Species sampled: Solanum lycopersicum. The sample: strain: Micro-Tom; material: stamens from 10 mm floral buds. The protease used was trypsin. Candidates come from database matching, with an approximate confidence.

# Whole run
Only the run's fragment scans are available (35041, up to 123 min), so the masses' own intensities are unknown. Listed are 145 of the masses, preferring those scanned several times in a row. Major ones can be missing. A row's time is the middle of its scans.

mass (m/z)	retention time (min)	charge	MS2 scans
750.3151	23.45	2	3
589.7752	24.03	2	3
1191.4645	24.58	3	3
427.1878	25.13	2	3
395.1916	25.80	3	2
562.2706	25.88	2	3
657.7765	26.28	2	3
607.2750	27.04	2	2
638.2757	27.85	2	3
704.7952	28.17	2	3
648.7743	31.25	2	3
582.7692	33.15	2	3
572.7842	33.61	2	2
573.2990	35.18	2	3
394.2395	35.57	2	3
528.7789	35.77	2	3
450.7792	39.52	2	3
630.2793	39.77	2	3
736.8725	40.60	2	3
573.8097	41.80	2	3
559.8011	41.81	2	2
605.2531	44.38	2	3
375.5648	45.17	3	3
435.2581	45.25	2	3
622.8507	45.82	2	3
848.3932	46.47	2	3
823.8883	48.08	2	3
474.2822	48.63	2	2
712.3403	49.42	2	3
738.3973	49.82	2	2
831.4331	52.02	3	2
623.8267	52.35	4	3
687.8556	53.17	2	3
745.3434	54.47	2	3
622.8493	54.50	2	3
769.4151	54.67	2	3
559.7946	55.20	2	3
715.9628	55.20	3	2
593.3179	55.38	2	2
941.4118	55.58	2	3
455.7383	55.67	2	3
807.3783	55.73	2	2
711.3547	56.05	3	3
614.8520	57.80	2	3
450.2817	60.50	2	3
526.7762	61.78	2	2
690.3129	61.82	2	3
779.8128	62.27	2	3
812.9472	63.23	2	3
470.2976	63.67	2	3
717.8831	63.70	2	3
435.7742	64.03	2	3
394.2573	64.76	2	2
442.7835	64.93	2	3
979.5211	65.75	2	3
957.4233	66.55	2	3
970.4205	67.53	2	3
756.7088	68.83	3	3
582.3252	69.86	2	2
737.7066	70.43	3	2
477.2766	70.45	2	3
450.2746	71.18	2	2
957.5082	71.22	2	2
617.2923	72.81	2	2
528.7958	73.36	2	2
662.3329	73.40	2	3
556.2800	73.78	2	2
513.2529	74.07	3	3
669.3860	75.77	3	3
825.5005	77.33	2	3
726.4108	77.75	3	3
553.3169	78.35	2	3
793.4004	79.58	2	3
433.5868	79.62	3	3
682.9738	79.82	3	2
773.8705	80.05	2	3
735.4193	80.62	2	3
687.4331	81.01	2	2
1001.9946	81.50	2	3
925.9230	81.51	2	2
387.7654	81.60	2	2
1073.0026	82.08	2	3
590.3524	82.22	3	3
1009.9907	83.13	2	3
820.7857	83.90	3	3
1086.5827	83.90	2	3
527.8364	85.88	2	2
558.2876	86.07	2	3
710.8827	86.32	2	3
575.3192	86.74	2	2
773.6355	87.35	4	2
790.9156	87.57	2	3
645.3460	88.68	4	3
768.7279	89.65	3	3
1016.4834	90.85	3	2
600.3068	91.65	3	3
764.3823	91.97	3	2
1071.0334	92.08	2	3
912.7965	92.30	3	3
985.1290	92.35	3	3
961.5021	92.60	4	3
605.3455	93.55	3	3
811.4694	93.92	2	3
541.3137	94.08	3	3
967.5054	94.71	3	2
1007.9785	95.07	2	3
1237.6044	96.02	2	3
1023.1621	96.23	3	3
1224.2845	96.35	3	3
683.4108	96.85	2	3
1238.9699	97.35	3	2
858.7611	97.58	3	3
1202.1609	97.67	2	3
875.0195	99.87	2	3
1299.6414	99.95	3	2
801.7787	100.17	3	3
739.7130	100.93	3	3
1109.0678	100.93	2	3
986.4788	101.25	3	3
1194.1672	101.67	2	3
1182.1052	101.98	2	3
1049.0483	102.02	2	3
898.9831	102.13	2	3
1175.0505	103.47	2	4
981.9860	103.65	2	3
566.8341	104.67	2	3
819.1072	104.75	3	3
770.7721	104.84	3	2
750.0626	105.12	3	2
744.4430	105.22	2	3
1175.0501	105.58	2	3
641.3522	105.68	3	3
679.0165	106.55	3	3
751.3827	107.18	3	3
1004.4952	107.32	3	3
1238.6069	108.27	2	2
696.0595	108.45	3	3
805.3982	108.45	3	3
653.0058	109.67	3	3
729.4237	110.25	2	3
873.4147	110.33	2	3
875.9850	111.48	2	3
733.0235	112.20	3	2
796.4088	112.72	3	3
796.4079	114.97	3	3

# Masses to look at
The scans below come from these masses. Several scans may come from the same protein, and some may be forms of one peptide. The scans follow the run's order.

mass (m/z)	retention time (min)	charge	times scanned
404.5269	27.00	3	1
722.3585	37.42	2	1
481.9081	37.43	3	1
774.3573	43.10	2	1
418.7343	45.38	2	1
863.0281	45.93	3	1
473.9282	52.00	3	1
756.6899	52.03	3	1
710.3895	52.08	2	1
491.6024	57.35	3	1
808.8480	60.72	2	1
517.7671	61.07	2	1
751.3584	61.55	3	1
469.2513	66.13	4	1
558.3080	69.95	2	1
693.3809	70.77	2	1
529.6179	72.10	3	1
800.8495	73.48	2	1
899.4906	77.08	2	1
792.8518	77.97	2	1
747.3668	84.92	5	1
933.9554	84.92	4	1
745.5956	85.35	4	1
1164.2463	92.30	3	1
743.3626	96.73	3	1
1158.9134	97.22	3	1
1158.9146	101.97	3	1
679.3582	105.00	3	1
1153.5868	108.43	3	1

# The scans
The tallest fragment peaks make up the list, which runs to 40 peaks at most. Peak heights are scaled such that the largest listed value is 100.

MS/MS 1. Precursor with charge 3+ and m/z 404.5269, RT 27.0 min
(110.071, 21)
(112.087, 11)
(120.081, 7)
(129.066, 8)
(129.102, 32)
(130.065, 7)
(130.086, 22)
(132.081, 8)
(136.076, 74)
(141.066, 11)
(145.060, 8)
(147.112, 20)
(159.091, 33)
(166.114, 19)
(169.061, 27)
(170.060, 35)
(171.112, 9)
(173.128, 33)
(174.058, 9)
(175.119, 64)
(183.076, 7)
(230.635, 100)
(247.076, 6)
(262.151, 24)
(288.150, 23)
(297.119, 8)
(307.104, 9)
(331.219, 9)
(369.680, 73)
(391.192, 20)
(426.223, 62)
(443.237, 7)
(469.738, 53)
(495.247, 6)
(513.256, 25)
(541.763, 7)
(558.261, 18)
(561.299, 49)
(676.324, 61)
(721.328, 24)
Fragment matches: y1 +R 175.119; y2 +R 331.219; y2 2+ 166.114; y3 2+ +E 230.635; y4 2+ +D 288.150; y5 2+ +Y 369.680; y6 2+ +L 426.223; y7 2+ +S 469.738; y8 2+ +S 513.256; y9 2+ +G 541.763; y3-NH3 443.237; y4-NH3 558.261; y5-NH3 721.328; b2-H2O 169.061; internal-GS 145.060; immonium R-NH3 112.087; immonium Y 136.076
First choice: EGSSLYDERR [99%]
From: Polyphenol oxidase B, chloroplastic (Q08304)

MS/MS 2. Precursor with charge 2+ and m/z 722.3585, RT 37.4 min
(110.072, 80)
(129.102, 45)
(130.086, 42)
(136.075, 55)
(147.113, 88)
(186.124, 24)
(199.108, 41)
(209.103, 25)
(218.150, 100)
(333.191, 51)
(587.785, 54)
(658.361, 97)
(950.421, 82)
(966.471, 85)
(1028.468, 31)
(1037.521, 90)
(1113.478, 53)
Fragment matches: y1 +K 147.113; y2 +A 218.150; y8 966.471; y9 +A 1037.521; y10 2+ +H 587.785; b2 +TP 199.108; b9 950.421; b10 +Y 1113.478; y1-H2O 129.102; y1-NH3 130.086; internal-AH 209.103; immonium H 110.072; immonium Y 136.075
First choice: TPAHAVDEEYIAK [99%]
From: Polyphenol oxidase B, chloroplastic (Q08304)

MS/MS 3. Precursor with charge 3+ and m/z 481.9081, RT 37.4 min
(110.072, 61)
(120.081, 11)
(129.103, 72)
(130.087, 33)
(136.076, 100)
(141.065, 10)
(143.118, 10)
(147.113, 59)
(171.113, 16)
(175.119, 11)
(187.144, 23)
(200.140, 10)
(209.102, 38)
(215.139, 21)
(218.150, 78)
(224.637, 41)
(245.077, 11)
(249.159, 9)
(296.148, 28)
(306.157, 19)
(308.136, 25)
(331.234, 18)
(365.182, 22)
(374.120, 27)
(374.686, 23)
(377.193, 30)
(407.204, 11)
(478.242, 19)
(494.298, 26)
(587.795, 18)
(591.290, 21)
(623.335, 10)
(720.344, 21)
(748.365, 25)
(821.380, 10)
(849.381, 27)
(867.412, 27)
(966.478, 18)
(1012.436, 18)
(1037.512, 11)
Same neutral mass as scan 2, in a different charge state and at about the same time. Shared peaks include scan 2's y1, y2, y8, y9 and y10 2+.
Fragment matches: y1 +K 147.113; y2 +A 218.150; y3 +I 331.234; y4 +Y 494.298; y5 +E 623.335; y7 +DE 867.412; y8 +V 966.478; y9 +A 1037.512; y10 2+ +H 587.795; b4 407.204; b5 +A 478.242; b8 +VDE 821.380; y1-H2O 129.103; y1-NH3 130.087; y2-H2O 200.140; a2 171.113; internal-AH 209.102; internal-DE 245.077; internal-PAH 306.157; internal-DEE 374.120; internal-PAHA 377.193; internal-PAHAVD 591.290; immonium H 110.072; immonium Y 136.076
First choice: TPAHAVDEEYIAK [99%]
From: Polyphenol oxidase B, chloroplastic (Q08304)

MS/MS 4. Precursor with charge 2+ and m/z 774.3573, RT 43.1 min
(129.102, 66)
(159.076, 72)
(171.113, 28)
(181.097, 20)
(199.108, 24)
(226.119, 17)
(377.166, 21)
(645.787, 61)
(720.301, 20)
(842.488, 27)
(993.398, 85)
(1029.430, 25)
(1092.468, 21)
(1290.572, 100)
Fragment matches: y3 +DKD 377.166; y6 +VDE 720.301; y9 +GSE 993.398; y10 +V 1092.468; y12 +PT 1290.572; y12 2+ 645.787; b2 +SA 159.076; internal-AV 171.113; internal-PT-H2O 181.097; internal-PT 199.108
First choice: SAVPTVGSEVDEDKD [90%]
From: 30S ribosomal protein S16 (rps16, B3IWG3)

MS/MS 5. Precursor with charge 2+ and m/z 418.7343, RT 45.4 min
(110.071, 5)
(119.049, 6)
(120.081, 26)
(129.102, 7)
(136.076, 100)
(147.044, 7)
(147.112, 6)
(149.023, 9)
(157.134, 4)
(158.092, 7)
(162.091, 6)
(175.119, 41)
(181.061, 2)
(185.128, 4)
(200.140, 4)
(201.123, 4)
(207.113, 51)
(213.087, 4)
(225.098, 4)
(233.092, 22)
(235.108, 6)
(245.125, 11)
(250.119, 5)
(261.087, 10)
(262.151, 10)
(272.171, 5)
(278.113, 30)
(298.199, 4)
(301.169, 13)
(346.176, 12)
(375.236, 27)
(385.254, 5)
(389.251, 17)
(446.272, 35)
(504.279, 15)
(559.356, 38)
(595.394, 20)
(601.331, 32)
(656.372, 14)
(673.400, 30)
Fragment matches: y1 +R 175.119; y2 +S 262.151; y3 +I 375.236; y4 +A 446.272; y5 +L 559.356; y6 +N 673.400; b2 +YN 278.113; y1-NH3 158.092; y2-NH3 245.125; y6-NH3 656.372; b2-NH3 261.087; a2 250.119; internal-LA-CO 157.134; internal-LA 185.128; internal-IS 201.123; immonium Y 136.076
First choice: YNLAISR [99%]
From: Polyphenol oxidase B, chloroplastic (Q08304)

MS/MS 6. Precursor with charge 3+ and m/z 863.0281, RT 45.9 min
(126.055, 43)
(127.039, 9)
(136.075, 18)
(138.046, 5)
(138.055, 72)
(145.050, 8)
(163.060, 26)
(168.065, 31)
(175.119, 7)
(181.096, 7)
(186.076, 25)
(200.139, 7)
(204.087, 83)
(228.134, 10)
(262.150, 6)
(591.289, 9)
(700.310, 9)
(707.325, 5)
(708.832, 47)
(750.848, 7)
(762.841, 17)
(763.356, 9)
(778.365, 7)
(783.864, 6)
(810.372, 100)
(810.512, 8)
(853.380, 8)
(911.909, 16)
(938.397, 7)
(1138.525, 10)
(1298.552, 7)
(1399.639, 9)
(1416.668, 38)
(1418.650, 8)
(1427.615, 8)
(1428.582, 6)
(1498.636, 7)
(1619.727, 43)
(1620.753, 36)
Fragment matches: no assignments
First choice: no confident match

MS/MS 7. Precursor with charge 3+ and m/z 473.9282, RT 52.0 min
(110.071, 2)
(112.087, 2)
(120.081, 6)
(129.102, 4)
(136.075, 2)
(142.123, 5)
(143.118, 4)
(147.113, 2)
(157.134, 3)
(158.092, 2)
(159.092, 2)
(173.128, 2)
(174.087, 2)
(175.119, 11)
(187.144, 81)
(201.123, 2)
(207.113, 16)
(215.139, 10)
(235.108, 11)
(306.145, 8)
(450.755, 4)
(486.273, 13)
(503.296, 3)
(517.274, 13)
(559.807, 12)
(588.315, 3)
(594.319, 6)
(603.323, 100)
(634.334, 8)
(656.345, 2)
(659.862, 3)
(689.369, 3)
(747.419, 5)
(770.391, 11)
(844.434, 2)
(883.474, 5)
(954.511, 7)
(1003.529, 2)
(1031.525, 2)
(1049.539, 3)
Fragment matches: y1 +R 175.119; y5 517.274; y8 2+ +INR 450.755; y9 2+ +A 486.273; y10 2+ +F 559.807; y11 2+ +S 603.323; y12 2+ +I 659.862; b2 +TI 215.139; y1-NH3 158.092; y6-NH3 656.345; y7-NH3 770.391; y8-NH3 883.474; y9-NH3 954.511; y11-H2O 2+ 594.319; a2 187.144; internal-IS-CO 173.128; internal-IS 201.123; internal-SF-CO 207.113; internal-SF 235.108; internal-SFA 306.145; immonium R-NH3 112.087; immonium F 120.081
First choice: TISFAINRPASSR [99%]
From: Polyphenol oxidase B, chloroplastic (Q08304)

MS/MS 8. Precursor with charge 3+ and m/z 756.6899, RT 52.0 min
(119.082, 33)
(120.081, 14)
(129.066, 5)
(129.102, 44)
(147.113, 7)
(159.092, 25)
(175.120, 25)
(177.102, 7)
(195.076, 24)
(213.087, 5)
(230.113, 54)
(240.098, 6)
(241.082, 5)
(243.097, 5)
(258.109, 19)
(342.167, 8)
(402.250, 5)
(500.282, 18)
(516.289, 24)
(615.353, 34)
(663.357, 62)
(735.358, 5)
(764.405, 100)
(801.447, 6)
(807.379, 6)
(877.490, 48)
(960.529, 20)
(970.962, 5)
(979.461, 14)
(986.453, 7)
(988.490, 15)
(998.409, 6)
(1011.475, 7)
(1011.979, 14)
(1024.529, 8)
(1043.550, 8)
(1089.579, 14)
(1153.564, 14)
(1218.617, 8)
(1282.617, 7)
Fragment matches: y1 +R 175.120; y3 +NI 402.250; y4 +N 516.289; y5 +F 663.357; y6 +T 764.405; y7 +L 877.490; y8 +M[Oxidation] 1024.529; y9 +E 1153.564; y10 +E 1282.617; b2 +TQ 230.113; b8 986.453; y8-CH4SO 960.529; y10-CH4SO 1218.617; y16-NH3 2+ 1011.475; b2-NH3 213.087; precursor-CH4SO 3+ 735.358; internal-QE-H2O 240.098; internal-QE 258.109; immonium F 120.081; y16-NH3 2+ 13C 1011.979
First choice: TQQEKNEQEEM[Oxidation]LTFNNIR [99%]
From: Polyphenol oxidase B, chloroplastic (Q08304)

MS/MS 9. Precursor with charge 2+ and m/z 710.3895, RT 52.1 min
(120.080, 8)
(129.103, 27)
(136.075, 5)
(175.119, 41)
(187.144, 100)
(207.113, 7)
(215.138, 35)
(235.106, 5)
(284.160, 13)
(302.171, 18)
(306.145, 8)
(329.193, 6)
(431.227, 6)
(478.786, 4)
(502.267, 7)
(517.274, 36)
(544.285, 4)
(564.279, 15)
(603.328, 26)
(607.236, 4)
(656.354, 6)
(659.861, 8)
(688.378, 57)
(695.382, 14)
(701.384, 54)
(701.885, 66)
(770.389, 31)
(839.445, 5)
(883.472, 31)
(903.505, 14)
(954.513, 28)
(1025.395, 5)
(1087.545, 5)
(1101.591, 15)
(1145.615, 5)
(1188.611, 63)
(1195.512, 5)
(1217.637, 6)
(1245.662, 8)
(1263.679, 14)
The same neutral mass as scan 7, at another charge and at about the same time. The peaks in common include that scan's b2, y1, y5, y11 2+ and y12 2+.
Fragment matches: y1 +R 175.119; y5 517.274; y11 2+ 603.328; y12 2+ +I 659.861; b2 +TI 215.138; b3 +S 302.171; b8 903.505; b12 1245.662; y6-NH3 656.354; y7-NH3 770.389; y8-NH3 883.472; y9-NH3 954.513; y10-NH3 1101.591; y11-NH3 1188.611; b3-H2O 284.160; b4-H2O 431.227; b5-H2O 502.267; a2 187.144; precursor-H2O 2+ 701.384; internal-SF-CO 207.113; internal-SF 235.106; internal-SFA 306.145; immonium F 120.080; precursor-H2O 2+ 13C 701.885
First choice: TISFAINRPASSR [90%]
From: Polyphenol oxidase B, chloroplastic (Q08304)

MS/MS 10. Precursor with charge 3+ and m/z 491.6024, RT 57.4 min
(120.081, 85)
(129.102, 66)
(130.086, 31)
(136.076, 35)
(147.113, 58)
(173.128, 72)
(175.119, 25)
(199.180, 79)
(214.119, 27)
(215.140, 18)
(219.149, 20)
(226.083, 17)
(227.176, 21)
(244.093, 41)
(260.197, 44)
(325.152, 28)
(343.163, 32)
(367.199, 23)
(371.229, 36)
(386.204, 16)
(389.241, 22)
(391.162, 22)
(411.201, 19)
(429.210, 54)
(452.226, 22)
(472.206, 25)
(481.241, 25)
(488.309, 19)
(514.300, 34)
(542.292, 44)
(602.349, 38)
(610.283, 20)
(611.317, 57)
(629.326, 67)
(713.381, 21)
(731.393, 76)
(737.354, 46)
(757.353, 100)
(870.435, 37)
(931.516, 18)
Fragment matches: y1 +K 147.113; y2 +I 260.197; y3 +E 389.241; y4 +V 488.309; y5 +N 602.349; y6 +E 731.393; y8 +SI 931.516; b5 429.210; b6 +I 542.292; b7 +S 629.326; y1-H2O 129.102; y1-NH3 130.086; y3-H2O 371.229; y6-H2O 713.381; b5-H2O 411.201; b7-H2O 611.317; a6 514.300; internal-GGE-H2O 226.083; internal-GGE 244.093; internal-ENV-H2O 325.152; internal-ENV 343.163; internal-ENVE 472.206
First choice: KGGEGISIENVEIK [99%]
From: Polyphenol oxidase B, chloroplastic (Q08304)

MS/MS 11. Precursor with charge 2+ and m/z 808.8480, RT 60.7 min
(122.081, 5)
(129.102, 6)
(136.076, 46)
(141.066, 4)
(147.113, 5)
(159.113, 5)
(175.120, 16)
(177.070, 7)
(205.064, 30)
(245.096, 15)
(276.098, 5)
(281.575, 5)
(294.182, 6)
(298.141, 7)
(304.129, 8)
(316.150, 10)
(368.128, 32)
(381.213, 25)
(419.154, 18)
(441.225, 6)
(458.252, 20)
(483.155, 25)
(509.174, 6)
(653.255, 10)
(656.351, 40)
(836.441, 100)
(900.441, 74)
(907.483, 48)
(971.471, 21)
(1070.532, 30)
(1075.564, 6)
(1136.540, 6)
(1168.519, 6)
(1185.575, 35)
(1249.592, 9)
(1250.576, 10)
Fragment matches: y1 +R 175.120; y3 +PW 458.252; y5 +PT 656.351; y7 +PM[Oxidation] 900.441; y8 +A 971.471; b2 +M[Oxidation]G 205.064; b3 +Y 368.128; b4 +D 483.155; y3-NH3 441.225; y7-CH4SO 836.441; y8-CH4SO 907.483; y10-CH4SO 1185.575; b2-CH4SO 141.066; b3-CH4SO 304.129; b4-CH4SO 419.154; b6-CH4SO 653.255; a2 177.070; internal-PM[Oxidation] 245.096; immonium Y 136.076
First choice: M[Oxidation]GYDYAPM[Oxidation]PTPWR [99%]
From: Polyphenol oxidase B, chloroplastic (Q08304)

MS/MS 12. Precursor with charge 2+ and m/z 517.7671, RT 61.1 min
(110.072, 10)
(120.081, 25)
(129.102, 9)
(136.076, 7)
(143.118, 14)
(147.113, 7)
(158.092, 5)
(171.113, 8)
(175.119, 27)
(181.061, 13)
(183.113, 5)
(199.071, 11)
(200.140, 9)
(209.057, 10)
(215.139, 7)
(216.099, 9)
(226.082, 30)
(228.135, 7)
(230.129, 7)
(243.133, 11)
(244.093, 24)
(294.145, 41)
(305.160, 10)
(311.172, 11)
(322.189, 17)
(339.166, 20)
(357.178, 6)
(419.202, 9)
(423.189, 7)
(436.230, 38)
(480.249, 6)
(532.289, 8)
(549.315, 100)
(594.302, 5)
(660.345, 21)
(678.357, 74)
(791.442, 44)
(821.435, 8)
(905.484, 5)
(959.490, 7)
Fragment matches: y1 +R 175.119; y2 +F 322.189; y3 +N 436.230; y4 +L 549.315; y5 +E 678.357; y6 +L 791.442; y7 +N 905.484; b2 +EN 244.093; b3 +L 357.178; y1-NH3 158.092; y2-NH3 305.160; y3-NH3 419.202; y4-NH3 532.289; y5-H2O 660.345; b2-H2O 226.082; b3-H2O 339.166; a2 216.099; internal-NL-CO 200.140; internal-LE-CO 215.139; internal-NL 228.135; internal-LE 243.133; immonium F 120.081
First choice: ENLELNFR [99%]
From: Uncharacterized protein (A0A3Q7GK01)

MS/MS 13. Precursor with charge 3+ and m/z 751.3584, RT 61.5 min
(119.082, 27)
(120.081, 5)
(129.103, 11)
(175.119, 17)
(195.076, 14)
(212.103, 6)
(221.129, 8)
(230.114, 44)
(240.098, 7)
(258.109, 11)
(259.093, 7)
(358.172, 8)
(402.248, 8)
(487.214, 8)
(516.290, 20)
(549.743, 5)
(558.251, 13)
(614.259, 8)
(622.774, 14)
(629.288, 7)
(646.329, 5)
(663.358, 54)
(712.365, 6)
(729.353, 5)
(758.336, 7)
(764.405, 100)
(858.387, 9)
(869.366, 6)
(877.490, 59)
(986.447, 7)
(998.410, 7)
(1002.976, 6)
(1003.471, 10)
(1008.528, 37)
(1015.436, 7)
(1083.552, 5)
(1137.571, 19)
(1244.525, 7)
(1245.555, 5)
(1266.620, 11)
Compared with scan 8, the neutral mass is about 15.99 Da lighter. The peaks in common include that scan's b2, b8, y1, y3, y4, y5, y6 and y7. Moved by the same mass: that scan's y8 to 1008.528, y9 to 1137.571, y10 to 1266.620.
Fragment matches: y1 +R 175.119; y3 +NI 402.248; y4 +N 516.290; y5 +F 663.358; y6 +T 764.405; y7 +L 877.490; y8 +M 1008.528; y9 +E 1137.571; y10 +E 1266.620; b2 +TQ 230.114; b3 +Q 358.172; b4 +E 487.214; b6 +KN 729.353; b7 +E 858.387; b8 +Q 986.447; b9 2+ +E 558.251; b10 2+ +E 622.774; y5-NH3 646.329; y16-H2O 2+ 1002.976; y16-NH3 2+ 1003.471; b2-H2O 212.103; b9-NH3 2+ 549.743; b10-NH3 2+ 614.259; internal-QE-H2O 240.098; internal-QE 258.109; internal-EE 259.093; immonium F 120.081
First choice: TQQEKNEQEEMLTFNNIR [99%]
From: Polyphenol oxidase B, chloroplastic (Q08304)

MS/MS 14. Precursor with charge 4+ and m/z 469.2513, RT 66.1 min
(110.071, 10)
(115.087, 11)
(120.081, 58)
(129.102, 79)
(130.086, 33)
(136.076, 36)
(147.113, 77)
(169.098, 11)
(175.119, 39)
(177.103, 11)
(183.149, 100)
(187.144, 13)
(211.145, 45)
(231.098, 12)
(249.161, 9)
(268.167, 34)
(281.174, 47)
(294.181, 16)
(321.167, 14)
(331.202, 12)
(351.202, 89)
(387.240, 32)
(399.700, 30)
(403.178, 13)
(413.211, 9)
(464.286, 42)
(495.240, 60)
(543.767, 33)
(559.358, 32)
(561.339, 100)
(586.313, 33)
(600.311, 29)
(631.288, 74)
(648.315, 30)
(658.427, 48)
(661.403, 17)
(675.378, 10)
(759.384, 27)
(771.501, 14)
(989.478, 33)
Fragment matches: y1 +K 147.113; y2 +F 294.181; y3 +G 351.202; y4 +L 464.286; y5 +P 561.339; y5 2+ 281.174; y6 +N 675.378; b3 +MRD 403.178; b5 +LD 631.288; b6 +K 759.384; b8 +TE 989.478; b8 2+ 495.240; b9 2+ +P 543.767; b10 2+ +L 600.311; y1-H2O 129.102; y1-NH3 130.086; b11-H2O 2+ 648.315; internal-PL-CO 183.149; internal-PL 211.145; internal-TE 231.098; internal-PLG 268.167; immonium F 120.081
First choice: MRDLDKTEPLNPLGFK [99%]
From: Polyphenol oxidase B, chloroplastic (Q08304)

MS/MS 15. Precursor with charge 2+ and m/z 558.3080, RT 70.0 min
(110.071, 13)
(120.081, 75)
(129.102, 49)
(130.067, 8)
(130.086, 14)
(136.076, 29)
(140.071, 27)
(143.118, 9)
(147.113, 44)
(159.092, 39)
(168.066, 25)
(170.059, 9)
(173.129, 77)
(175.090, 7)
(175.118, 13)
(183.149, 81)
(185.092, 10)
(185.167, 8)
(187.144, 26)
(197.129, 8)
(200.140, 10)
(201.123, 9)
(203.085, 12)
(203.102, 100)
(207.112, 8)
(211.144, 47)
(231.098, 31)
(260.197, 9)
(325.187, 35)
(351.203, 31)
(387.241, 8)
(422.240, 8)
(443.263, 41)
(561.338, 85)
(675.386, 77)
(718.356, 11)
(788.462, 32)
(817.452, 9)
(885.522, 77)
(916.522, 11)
Compared with scan 14, this peptide measures about 758.37 Da lighter. The peaks in common include that scan's y1, y3, y5 and y6. Shifted by that mass: scan 14's b8 to 231.098 (b2 here).
Fragment matches: y1 +K 147.113; y3 +GF 351.203; y5 +PL 561.338; y6 +N 675.386; y7 +L 788.462; y8 +P 885.522; y8 2+ 443.263; b2 +TE 231.098; y1-H2O 129.102; y1-NH3 130.086; a2 203.102; internal-PL-CO 183.149; internal-PL 211.144; internal-PLN 325.187; internal-PLNP 422.240; immonium F 120.081
First choice: TEPLNPLGFK [99%]
From: Polyphenol oxidase B, chloroplastic (Q08304)

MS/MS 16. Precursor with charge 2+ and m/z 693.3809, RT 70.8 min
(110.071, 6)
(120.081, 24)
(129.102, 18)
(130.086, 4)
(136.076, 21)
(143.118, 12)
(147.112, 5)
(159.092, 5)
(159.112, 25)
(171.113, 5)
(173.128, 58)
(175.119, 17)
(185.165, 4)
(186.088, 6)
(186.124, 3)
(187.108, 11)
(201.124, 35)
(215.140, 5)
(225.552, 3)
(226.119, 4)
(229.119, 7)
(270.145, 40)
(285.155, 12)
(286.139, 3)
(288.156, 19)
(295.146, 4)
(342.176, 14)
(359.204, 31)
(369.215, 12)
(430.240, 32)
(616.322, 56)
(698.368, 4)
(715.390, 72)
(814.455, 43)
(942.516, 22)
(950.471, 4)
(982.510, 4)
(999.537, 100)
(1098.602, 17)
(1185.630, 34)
Fragment matches: y1 +R 175.119; y3 +PS 359.204; y4 +A 430.240; y5 +W 616.322; y6 +V 715.390; y7 +V 814.455; y8 +Q 942.516; y9 +G 999.537; y10 +V 1098.602; y11 +S 1185.630; b2 +SL 201.124; b3 +S 288.156; y3-NH3 342.176; y6-NH3 698.368; y9-NH3 982.510; b3-H2O 270.145; b4-H2O 369.215; a2 173.128; internal-SV-CO 159.112; internal-GQ 186.088; internal-SV 187.108; internal-VGQ 285.155; immonium W 159.092
First choice: SLSVGQVVWAPSR [99%]
From: acylaminoacyl-peptidase (LOC101258623, A0A3Q7FET9)

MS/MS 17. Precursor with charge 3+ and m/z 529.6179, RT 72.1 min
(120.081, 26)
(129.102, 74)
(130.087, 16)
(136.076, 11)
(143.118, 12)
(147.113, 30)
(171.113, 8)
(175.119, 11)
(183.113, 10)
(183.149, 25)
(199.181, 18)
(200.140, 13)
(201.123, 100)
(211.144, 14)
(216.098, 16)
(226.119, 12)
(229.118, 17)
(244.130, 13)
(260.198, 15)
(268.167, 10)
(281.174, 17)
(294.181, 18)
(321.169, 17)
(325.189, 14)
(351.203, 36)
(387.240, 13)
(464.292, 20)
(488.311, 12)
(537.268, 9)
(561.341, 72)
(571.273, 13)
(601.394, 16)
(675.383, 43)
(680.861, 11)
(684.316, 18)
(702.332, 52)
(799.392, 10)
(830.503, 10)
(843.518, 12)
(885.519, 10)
Against scan 14, this peptide measures about 287.14 Da lighter. Recurring here: scan 14's y1, y2, y3, y4, y5, y5 2+ and y6. Moved by the same mass: that scan's b8 to 702.332 (b6 here).
Fragment matches: y1 +K 147.113; y2 +F 294.181; y3 +G 351.203; y4 +L 464.292; y5 +P 561.341; y5 2+ 281.174; y6 +N 675.383; y8 +PL 885.519; b2 +DL 229.118; b6 702.332; y1-H2O 129.102; y1-NH3 130.087; b6-H2O 684.316; a2 201.123; internal-LG-CO 143.118; internal-LG 171.113; internal-PL-CO 183.149; internal-PL 211.144; internal-DK 244.130; internal-PLG 268.167; internal-PLN 325.189; immonium F 120.081
First choice: DLDKTEPLNPLGFK [99%]
From: Polyphenol oxidase B, chloroplastic (Q08304)

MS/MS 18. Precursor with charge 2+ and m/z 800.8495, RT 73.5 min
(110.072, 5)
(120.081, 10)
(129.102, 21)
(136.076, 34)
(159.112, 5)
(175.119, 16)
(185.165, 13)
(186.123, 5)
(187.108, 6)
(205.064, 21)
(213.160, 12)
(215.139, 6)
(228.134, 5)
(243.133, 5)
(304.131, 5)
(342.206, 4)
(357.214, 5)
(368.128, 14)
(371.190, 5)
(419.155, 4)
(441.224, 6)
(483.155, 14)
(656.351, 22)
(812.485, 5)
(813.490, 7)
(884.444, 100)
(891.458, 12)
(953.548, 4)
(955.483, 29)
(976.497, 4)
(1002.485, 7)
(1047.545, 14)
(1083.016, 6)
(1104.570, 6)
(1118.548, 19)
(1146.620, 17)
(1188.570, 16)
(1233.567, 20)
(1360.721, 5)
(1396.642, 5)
Compared with scan 11, this peptide measures about 16.00 Da lighter. The peaks in common include that scan's b2, b3, b4, y1 and y5. Shifted by that mass: that scan's y7 to 884.444, y8 to 955.483.
Fragment matches: y1 +R 175.119; y5 656.351; y7 +PM 884.444; y8 +A 955.483; y9 +Y 1118.548; y10 +D 1233.567; y11 +Y 1396.642; b2 +M[Oxidation]G 205.064; b3 +Y 368.128; b4 +D 483.155; y3-NH3 441.224; b3-CH4SO 304.131; b4-CH4SO 419.155; immonium Y 136.076
First choice: M[Oxidation]GYDYAPMPTPWR [99%]
From: Polyphenol oxidase B, chloroplastic (Q08304)

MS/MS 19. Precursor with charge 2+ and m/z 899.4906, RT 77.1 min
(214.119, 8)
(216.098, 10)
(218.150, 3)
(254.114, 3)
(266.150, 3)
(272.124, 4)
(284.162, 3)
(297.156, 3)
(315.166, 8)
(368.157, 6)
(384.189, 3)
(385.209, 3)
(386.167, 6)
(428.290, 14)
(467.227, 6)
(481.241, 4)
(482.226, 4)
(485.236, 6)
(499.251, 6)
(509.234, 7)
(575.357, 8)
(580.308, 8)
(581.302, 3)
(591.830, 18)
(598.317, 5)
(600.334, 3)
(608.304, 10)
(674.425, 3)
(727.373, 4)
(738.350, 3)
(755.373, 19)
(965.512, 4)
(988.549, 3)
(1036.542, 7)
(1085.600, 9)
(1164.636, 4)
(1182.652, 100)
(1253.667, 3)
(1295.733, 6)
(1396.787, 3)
Fragment matches: y2 +AK 218.150; y4 +PL 428.290; y5 +F 575.357; y6 +V 674.425; y9 +ANE 988.549; y10 +P 1085.600; y11 +P 1182.652; y11 2+ 591.830; y12 +L 1295.733; y13 +T 1396.787; b2 +VN 214.119; b3 +T 315.166; y11-H2O 1164.636; b3-H2O 297.156; b4-H2O 384.189; b5-H2O 485.236; b6-H2O 598.317; internal-NT 216.098; internal-PPA 266.150; internal-PPANE 509.234; internal-PPANEV 608.304
First choice: VNTSTLPPANEVFPLAK [99%]
From: Polyphenol oxidase B, chloroplastic (Q08304)

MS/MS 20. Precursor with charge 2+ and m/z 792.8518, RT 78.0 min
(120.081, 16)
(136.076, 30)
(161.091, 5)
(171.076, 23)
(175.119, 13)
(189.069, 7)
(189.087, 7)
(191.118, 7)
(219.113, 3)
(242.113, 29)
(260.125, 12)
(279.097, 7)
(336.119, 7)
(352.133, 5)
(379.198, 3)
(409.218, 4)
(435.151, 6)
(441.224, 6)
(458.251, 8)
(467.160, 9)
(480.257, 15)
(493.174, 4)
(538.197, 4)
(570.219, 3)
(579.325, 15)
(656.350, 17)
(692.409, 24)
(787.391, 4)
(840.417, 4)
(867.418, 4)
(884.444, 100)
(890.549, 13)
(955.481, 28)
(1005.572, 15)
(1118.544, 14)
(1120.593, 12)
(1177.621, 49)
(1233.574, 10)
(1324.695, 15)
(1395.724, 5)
Relative to scan 18, the neutral mass is about 16.00 Da lighter. Shared peaks include scan 18's y1, y5, y7, y8, y9 and y10. Shifted by that mass: scan 18's b2 to 189.069, b3 to 352.133, b4 to 467.160.
Fragment matches: y1 +R 175.119; y3 +PW 458.251; y5 +PT 656.350; y6 +M 787.391; y7 +P 884.444; y8 +A 955.481; y9 +Y 1118.544; y10 +D 1233.574; b2 +MG 189.069; b3 +Y 352.133; b4 +D 467.160; y3-NH3 441.224; y7-NH3 867.418; internal-YD 279.097; internal-GYD 336.119; immonium Y 136.076
First choice: MGYDYAPMPTPWR [98%]
From: Polyphenol oxidase B, chloroplastic (Q08304)
Likely interfering peptide: TSAFGDDVVIVAAYR, 2+, precursor 792.41. Ions: b2 189.087; b3 260.125; y3 409.218; y4 480.257; y5 579.325; y6 692.409; y8 890.549; y9 1005.572; y10 1120.593; y11 1177.621; y12 1324.695; y13 1395.724

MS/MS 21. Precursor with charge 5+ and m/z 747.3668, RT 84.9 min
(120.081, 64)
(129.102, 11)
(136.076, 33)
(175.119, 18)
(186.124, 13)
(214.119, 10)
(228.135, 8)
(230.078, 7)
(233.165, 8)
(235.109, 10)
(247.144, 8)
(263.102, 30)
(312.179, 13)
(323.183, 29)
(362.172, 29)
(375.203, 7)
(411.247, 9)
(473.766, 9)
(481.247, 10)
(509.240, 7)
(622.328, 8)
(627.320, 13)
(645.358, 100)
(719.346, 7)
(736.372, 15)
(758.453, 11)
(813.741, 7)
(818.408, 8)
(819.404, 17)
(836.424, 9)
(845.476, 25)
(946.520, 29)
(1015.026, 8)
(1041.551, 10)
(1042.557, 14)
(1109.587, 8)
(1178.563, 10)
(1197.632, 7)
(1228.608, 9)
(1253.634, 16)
Fragment matches: y1 +R 175.119; y2 +H 312.179; y3 +V 411.247; y5 +PH 645.358; y5 2+ 323.183; y6 +L 758.453; y7 +S 845.476; y8 +T 946.520; y8 2+ 473.766; y9 +Y 1109.587; y11 +GS 1253.634; y11 2+ 627.320; y15 2+ 836.424; y22 2+ 1228.608; y22 3+ 819.404; b2 +FD 263.102; b3 +V 362.172; b4 +F 509.240; b5 +L 622.328; b6 +N 736.372; b10 1178.563; b6-NH3 719.346; b7-NH3 818.408; a2 235.109; a4 481.247; internal-NV-CO 186.124; internal-NV 214.119; internal-LN 228.135; internal-DN 230.078; internal-VF 247.144; internal-FLN 375.203; immonium F 120.081; immonium Y 136.076
First choice: FDVFLNVDNNVNANELDKAEFAGSYTSLPHVHR [99%]
From: Polyphenol oxidase B, chloroplastic (Q08304)

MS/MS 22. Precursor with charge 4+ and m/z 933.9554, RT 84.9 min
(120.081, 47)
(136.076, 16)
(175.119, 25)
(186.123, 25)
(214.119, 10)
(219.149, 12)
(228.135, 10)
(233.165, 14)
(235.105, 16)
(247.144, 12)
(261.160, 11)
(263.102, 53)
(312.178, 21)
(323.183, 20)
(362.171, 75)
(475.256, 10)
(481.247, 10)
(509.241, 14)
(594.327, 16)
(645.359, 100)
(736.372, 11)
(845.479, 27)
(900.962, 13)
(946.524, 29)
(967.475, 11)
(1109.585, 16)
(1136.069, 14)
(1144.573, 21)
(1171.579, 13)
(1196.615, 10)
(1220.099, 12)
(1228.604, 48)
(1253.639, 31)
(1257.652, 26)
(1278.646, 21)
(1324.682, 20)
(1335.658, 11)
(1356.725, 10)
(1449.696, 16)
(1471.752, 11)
The same neutral mass as scan 21, in a different charge state and at about the same time. The peaks in common include scan 21's y2, y5, y5 2+, y7, y8, y9, y11 and y22 2+.
Fragment matches: y1 +R 175.119; y2 +H 312.178; y5 +PHV 645.359; y5 2+ 323.183; y7 +SL 845.479; y8 +T 946.524; y9 +Y 1109.585; y10 +S 1196.615; y11 +G 1253.639; y12 +A 1324.682; y13 +F 1471.752; y20 2+ 1136.069; y21 2+ +A 1171.579; y22 2+ +N 1228.604; y26 2+ 1449.696; b2 +FD 263.102; b3 +V 362.171; b4 +F 509.241; b6 +LN 736.372; y22-NH3 2+ 1220.099; a2 235.105; a4 481.247; internal-NV-CO 186.123; internal-NV 214.119; internal-VF-CO 219.149; internal-LN 228.135; internal-FL-CO 233.165; internal-VF 247.144; internal-FL 261.160; internal-DVFL 475.256; immonium F 120.081; immonium Y 136.076
First choice: FDVFLNVDNNVNANELDKAEFAGSYTSLPHVHR [99%]
From: Polyphenol oxidase B, chloroplastic (Q08304)

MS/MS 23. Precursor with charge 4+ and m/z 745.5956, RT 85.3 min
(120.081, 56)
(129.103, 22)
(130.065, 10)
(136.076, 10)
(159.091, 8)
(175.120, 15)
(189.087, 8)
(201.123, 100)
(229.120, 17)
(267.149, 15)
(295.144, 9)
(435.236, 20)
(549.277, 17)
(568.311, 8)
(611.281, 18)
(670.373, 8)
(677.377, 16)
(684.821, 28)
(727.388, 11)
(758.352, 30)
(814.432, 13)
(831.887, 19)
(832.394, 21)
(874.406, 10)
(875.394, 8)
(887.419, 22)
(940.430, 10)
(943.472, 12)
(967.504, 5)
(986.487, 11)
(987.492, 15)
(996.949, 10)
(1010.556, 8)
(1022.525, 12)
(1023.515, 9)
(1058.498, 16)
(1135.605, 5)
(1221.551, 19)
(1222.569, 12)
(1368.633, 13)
Fragment matches: y1 +R 175.120; y3 +PY 435.236; y4 +N 549.277; y5 +K 677.377; y6 +H 814.432; y7 +E 943.472; y8 +D 1058.498; y9 +Y 1221.551; y9 2+ 611.281; y10 +F 1368.633; y10 2+ 684.821; y11 2+ +F 758.352; y12 2+ +F 831.887; y15 2+ +NSE 996.949; b2 +DI 229.120; b7 874.406; b8 +L 987.492; y13-H2O 2+ 887.419; a2 201.123; internal-FF-CO 267.149; internal-FF 295.144; immonium F 120.081; immonium Y 136.076; immonium W 159.091; y12 2+ 13C 832.394
First choice: DISEKDWLNSEFFFYDEHKNPYR [99%]
From: Polyphenol oxidase B, chloroplastic (Q08304)

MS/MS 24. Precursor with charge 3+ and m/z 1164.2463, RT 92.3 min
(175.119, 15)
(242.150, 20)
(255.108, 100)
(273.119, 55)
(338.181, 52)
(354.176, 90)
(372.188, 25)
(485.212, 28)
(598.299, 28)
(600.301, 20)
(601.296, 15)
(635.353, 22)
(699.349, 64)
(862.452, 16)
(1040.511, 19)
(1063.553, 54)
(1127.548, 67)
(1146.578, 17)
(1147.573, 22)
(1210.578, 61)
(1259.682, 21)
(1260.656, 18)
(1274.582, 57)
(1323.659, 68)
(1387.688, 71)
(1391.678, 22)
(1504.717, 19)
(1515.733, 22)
Fragment matches: y1 +R 175.119; y2 +Y 338.181; y3 +M[Oxidation] 485.212; y4 +L 598.299; y5 +T 699.349; y8 +NNL 1040.511; y9 +S 1127.548; y10 +M[Oxidation] 1274.582; y11 +L 1387.688; y12 +Q 1515.733; b3 +NGT 273.119; b4 +V 372.188; b6 +LD 600.301; y5-CH4SO 635.353; y9-CH4SO 1063.553; y10-CH4SO 1210.578; b3-H2O 255.108; b4-H2O 354.176; internal-QL 242.150
First choice: NGTVLDLGSFGDKVETTQLQLM[Oxidation]SNNLTLM[Oxidation]YR [90%]
From: Polyphenol oxidase B, chloroplastic (Q08304)

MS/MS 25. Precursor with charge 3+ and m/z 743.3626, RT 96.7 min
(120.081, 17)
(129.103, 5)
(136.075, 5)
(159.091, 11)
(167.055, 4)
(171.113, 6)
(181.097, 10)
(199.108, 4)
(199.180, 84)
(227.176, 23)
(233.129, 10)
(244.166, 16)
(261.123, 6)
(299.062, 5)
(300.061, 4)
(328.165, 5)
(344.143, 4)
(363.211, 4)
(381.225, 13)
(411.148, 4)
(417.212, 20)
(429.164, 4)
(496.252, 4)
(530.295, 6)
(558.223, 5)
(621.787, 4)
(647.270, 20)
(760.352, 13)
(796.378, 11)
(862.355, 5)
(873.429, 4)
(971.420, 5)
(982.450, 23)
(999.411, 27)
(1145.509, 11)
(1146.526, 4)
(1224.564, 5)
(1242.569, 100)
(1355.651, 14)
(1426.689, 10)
Fragment matches: y2 +PK 244.166; y3 +H 381.225; y4 +D 496.252; y6 +NW 796.378; y7 +W 982.450; y8 +Y 1145.509; y9 +P 1242.569; y9 2+ 621.787; y10 +L 1355.651; y11 +A 1426.689; b2 +LI 227.176; b8 873.429; y1-H2O 129.103; y3-H2O 363.211; y9-H2O 1224.564; a2 199.180; internal-PT-CO 171.113; internal-PT-H2O 181.097; internal-PT 199.108; internal-PY-CO 233.129; internal-PY 261.123; internal-IDD 344.143; internal-PTFA 417.212; internal-DDPT 429.164; internal-PTFAL 530.295; internal-PYWNWD 862.355; immonium F 120.081; immonium Y 136.075; immonium W 159.091
First choice: LIDDPTFALPYWNWDHPK [99%]
From: Polyphenol oxidase B, chloroplastic (Q08304)

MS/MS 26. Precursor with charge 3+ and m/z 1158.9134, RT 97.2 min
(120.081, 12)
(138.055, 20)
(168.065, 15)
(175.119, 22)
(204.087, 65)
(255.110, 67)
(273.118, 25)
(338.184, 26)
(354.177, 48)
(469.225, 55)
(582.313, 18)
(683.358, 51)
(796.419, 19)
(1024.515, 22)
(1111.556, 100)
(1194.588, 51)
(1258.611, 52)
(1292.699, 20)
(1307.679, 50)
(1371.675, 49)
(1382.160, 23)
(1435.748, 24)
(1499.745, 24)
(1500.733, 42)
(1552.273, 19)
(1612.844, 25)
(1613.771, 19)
Relative to scan 24, the neutral mass is about 16.00 Da lighter. Shared peaks include scan 24's b3, y1 and y2. Shifted by that mass: scan 24's y3 to 469.225, y4 to 582.313, y5 to 683.358, y8 to 1024.515, y9 to 1111.556.
Fragment matches: y1 +R 175.119; y2 +Y 338.184; y3 +M 469.225; y4 +L 582.313; y5 +T 683.358; y8 +NNL 1024.515; y9 +S 1111.556; y10 +M[Oxidation] 1258.611; y11 +L 1371.675; y12 +Q 1499.745; y13 +L 1612.844; y27 2+ 1552.273; b3 +NGT 273.118; y11-CH4SO 1307.679; y12-CH4SO 1435.748; b3-H2O 255.110; b4-H2O 354.177; immonium F 120.081
First choice: NGTVLDLGSFGDKVETTQLQLM[Oxidation]SNNLTLMYR [90%]
From: Polyphenol oxidase B, chloroplastic (Q08304)

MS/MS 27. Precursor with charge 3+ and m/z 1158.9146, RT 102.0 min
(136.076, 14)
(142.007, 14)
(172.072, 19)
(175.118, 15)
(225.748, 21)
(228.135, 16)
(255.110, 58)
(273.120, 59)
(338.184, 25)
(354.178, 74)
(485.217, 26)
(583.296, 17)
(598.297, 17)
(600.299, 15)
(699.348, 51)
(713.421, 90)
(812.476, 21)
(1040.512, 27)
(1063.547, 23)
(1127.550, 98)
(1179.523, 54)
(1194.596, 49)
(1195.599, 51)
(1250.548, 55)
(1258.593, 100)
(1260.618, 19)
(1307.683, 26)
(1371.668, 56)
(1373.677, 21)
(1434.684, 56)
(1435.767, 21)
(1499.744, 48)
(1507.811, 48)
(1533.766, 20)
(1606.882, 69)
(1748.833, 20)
Same precursor as scan 26, but 5 min later. A modification may sit on another residue here, which would move the fragments between the two sites. Recurring here: scan 26's b3, y1, y2, y10, y11 and y12.
Fragment matches: y1 +R 175.118; y2 +Y 338.184; y3 +M[Oxidation] 485.217; y4 +L 598.297; y5 +T 699.348; y8 +NNL 1040.512; y9 +S 1127.550; y10 +M 1258.593; y11 +L 1371.668; y12 +Q 1499.744; b2 +NG 172.072; b3 +T 273.120; b6 +VLD 600.299; y9-CH4SO 1063.547; y10-CH4SO 1194.596; y11-CH4SO 1307.683; b3-H2O 255.110; b4-H2O 354.178; internal-NL 228.135; immonium Y 136.076; y10-CH4SO 13C 1195.599
First choice: NGTVLDLGSFGDKVETTQLQLMSNNLTLM[Oxidation]YR [90%]
From: Polyphenol oxidase B, chloroplastic (Q08304)

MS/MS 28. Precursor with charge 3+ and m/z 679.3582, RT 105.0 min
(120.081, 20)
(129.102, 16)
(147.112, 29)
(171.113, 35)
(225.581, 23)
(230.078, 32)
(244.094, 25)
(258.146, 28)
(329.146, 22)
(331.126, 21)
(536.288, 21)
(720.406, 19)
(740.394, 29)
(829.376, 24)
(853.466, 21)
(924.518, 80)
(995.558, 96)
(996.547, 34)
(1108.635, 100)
Fragment matches: y1 +K 147.112; y6 740.394; y7 +L 853.466; y8 +A 924.518; y9 +A 995.558; y10 +L 1108.635; b2 +IG 171.113; b3 +S 258.146; b8 829.376; y1-H2O 129.102; internal-ND 230.078; internal-QD 244.094; internal-DVN 329.146; internal-SQD 331.126
First choice: IGSQDVNDVLAALDHVIEK [99%]
From: acylaminoacyl-peptidase (LOC101258623, A0A3Q7FET9)

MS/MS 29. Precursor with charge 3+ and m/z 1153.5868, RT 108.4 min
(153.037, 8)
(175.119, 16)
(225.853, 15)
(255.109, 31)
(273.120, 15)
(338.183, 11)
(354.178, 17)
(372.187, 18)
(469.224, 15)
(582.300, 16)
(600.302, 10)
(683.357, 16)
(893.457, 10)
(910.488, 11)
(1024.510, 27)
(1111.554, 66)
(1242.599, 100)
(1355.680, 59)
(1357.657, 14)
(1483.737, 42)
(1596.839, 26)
Against scan 26, the neutral mass is about 15.98 Da lighter. The peaks in common include that scan's b3, y1, y2, y3, y4, y5, y8 and y9. Shifted by that mass: that scan's y11 to 1355.680, y12 to 1483.737, y13 to 1596.839.
Fragment matches: y1 +R 175.119; y2 +Y 338.183; y3 +M 469.224; y4 +L 582.300; y5 +T 683.357; y7 +NL 910.488; y8 +N 1024.510; y9 +S 1111.554; y10 +M 1242.599; y11 +L 1355.680; y12 +Q 1483.737; y13 +L 1596.839; b3 +NGT 273.120; b4 +V 372.187; b6 +LD 600.302; y7-NH3 893.457; b3-H2O 255.109; b4-H2O 354.178
First choice: NGTVLDLGSFGDKVETTQLQLMSNNLTLMYR [99%]
From: Polyphenol oxidase B, chloroplastic (Q08304)

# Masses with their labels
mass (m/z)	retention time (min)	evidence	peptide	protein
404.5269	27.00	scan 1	EGSSLYDERR	Polyphenol oxidase B, chloroplastic (Q08304)
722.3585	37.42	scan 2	TPAHAVDEEYIAK	Polyphenol oxidase B, chloroplastic (Q08304)
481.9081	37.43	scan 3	TPAHAVDEEYIAK	Polyphenol oxidase B, chloroplastic (Q08304)
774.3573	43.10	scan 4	SAVPTVGSEVDEDKD	rps16
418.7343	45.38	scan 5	YNLAISR	Polyphenol oxidase B, chloroplastic (Q08304)
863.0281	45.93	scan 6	unlabelled	-
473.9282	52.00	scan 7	TISFAINRPASSR	Polyphenol oxidase B, chloroplastic (Q08304)
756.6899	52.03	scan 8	TQQEKNEQEEM[Oxidation]LTFNNIR	Polyphenol oxidase B, chloroplastic (Q08304)
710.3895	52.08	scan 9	TISFAINRPASSR	Polyphenol oxidase B, chloroplastic (Q08304)
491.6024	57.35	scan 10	KGGEGISIENVEIK	Polyphenol oxidase B, chloroplastic (Q08304)
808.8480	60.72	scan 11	M[Oxidation]GYDYAPM[Oxidation]PTPWR	Polyphenol oxidase B, chloroplastic (Q08304)
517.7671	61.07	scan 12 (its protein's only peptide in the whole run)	ENLELNFR	Uncharacterized protein (A0A3Q7GK01) (rests on one peptide)
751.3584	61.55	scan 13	TQQEKNEQEEMLTFNNIR	Polyphenol oxidase B, chloroplastic (Q08304)
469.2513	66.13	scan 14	MRDLDKTEPLNPLGFK	Polyphenol oxidase B, chloroplastic (Q08304)
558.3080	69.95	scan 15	TEPLNPLGFK	Polyphenol oxidase B, chloroplastic (Q08304)
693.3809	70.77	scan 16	SLSVGQVVWAPSR	acylaminoacyl-peptidase (A0A3Q7FET9)
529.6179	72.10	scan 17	DLDKTEPLNPLGFK	Polyphenol oxidase B, chloroplastic (Q08304)
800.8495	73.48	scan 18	M[Oxidation]GYDYAPMPTPWR	Polyphenol oxidase B, chloroplastic (Q08304)
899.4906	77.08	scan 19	VNTSTLPPANEVFPLAK	Polyphenol oxidase B, chloroplastic (Q08304)
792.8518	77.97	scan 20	MGYDYAPMPTPWR	Polyphenol oxidase B, chloroplastic (Q08304)
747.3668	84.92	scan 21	FDVFLNVDNNVNANELDKAEFAGSYTSLPHVHR	Polyphenol oxidase B, chloroplastic (Q08304)
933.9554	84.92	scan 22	FDVFLNVDNNVNANELDKAEFAGSYTSLPHVHR	Polyphenol oxidase B, chloroplastic (Q08304)
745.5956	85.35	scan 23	DISEKDWLNSEFFFYDEHKNPYR	Polyphenol oxidase B, chloroplastic (Q08304)
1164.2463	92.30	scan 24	NGTVLDLGSFGDKVETTQLQLM[Oxidation]SNNLTLM[Oxidation]YR	Polyphenol oxidase B, chloroplastic (Q08304)
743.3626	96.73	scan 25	LIDDPTFALPYWNWDHPK	Polyphenol oxidase B, chloroplastic (Q08304)
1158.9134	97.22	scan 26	NGTVLDLGSFGDKVETTQLQLM[Oxidation]SNNLTLMYR	Polyphenol oxidase B, chloroplastic (Q08304)
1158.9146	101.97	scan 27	NGTVLDLGSFGDKVETTQLQLMSNNLTLM[Oxidation]YR	Polyphenol oxidase B, chloroplastic (Q08304)
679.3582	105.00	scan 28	IGSQDVNDVLAALDHVIEK	acylaminoacyl-peptidase (A0A3Q7FET9)
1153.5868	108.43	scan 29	NGTVLDLGSFGDKVETTQLQLMSNNLTLMYR	Polyphenol oxidase B, chloroplastic (Q08304)

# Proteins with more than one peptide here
- Scans 1, 2, 3, 5, 7, 8, 9, 10, 11, 13, 14, 15, 17, 18, 19, 20, 21, 22, 23, 24, 25, 26, 27 and 29: 15 peptides of Polyphenol oxidase B, chloroplastic (Q08304). These scans cover residues 140-175, 222-239, 250-259, 265-295, 390-412, 424-436, 449-465, 469-499, 508-540 and 579-592 of its 596 residues.
- Scans 16 and 28: 2 peptides of acylaminoacyl-peptidase (LOC101258623, A0A3Q7FET9). These scans cover residues 297-309 and 649-667 of its 714 residues.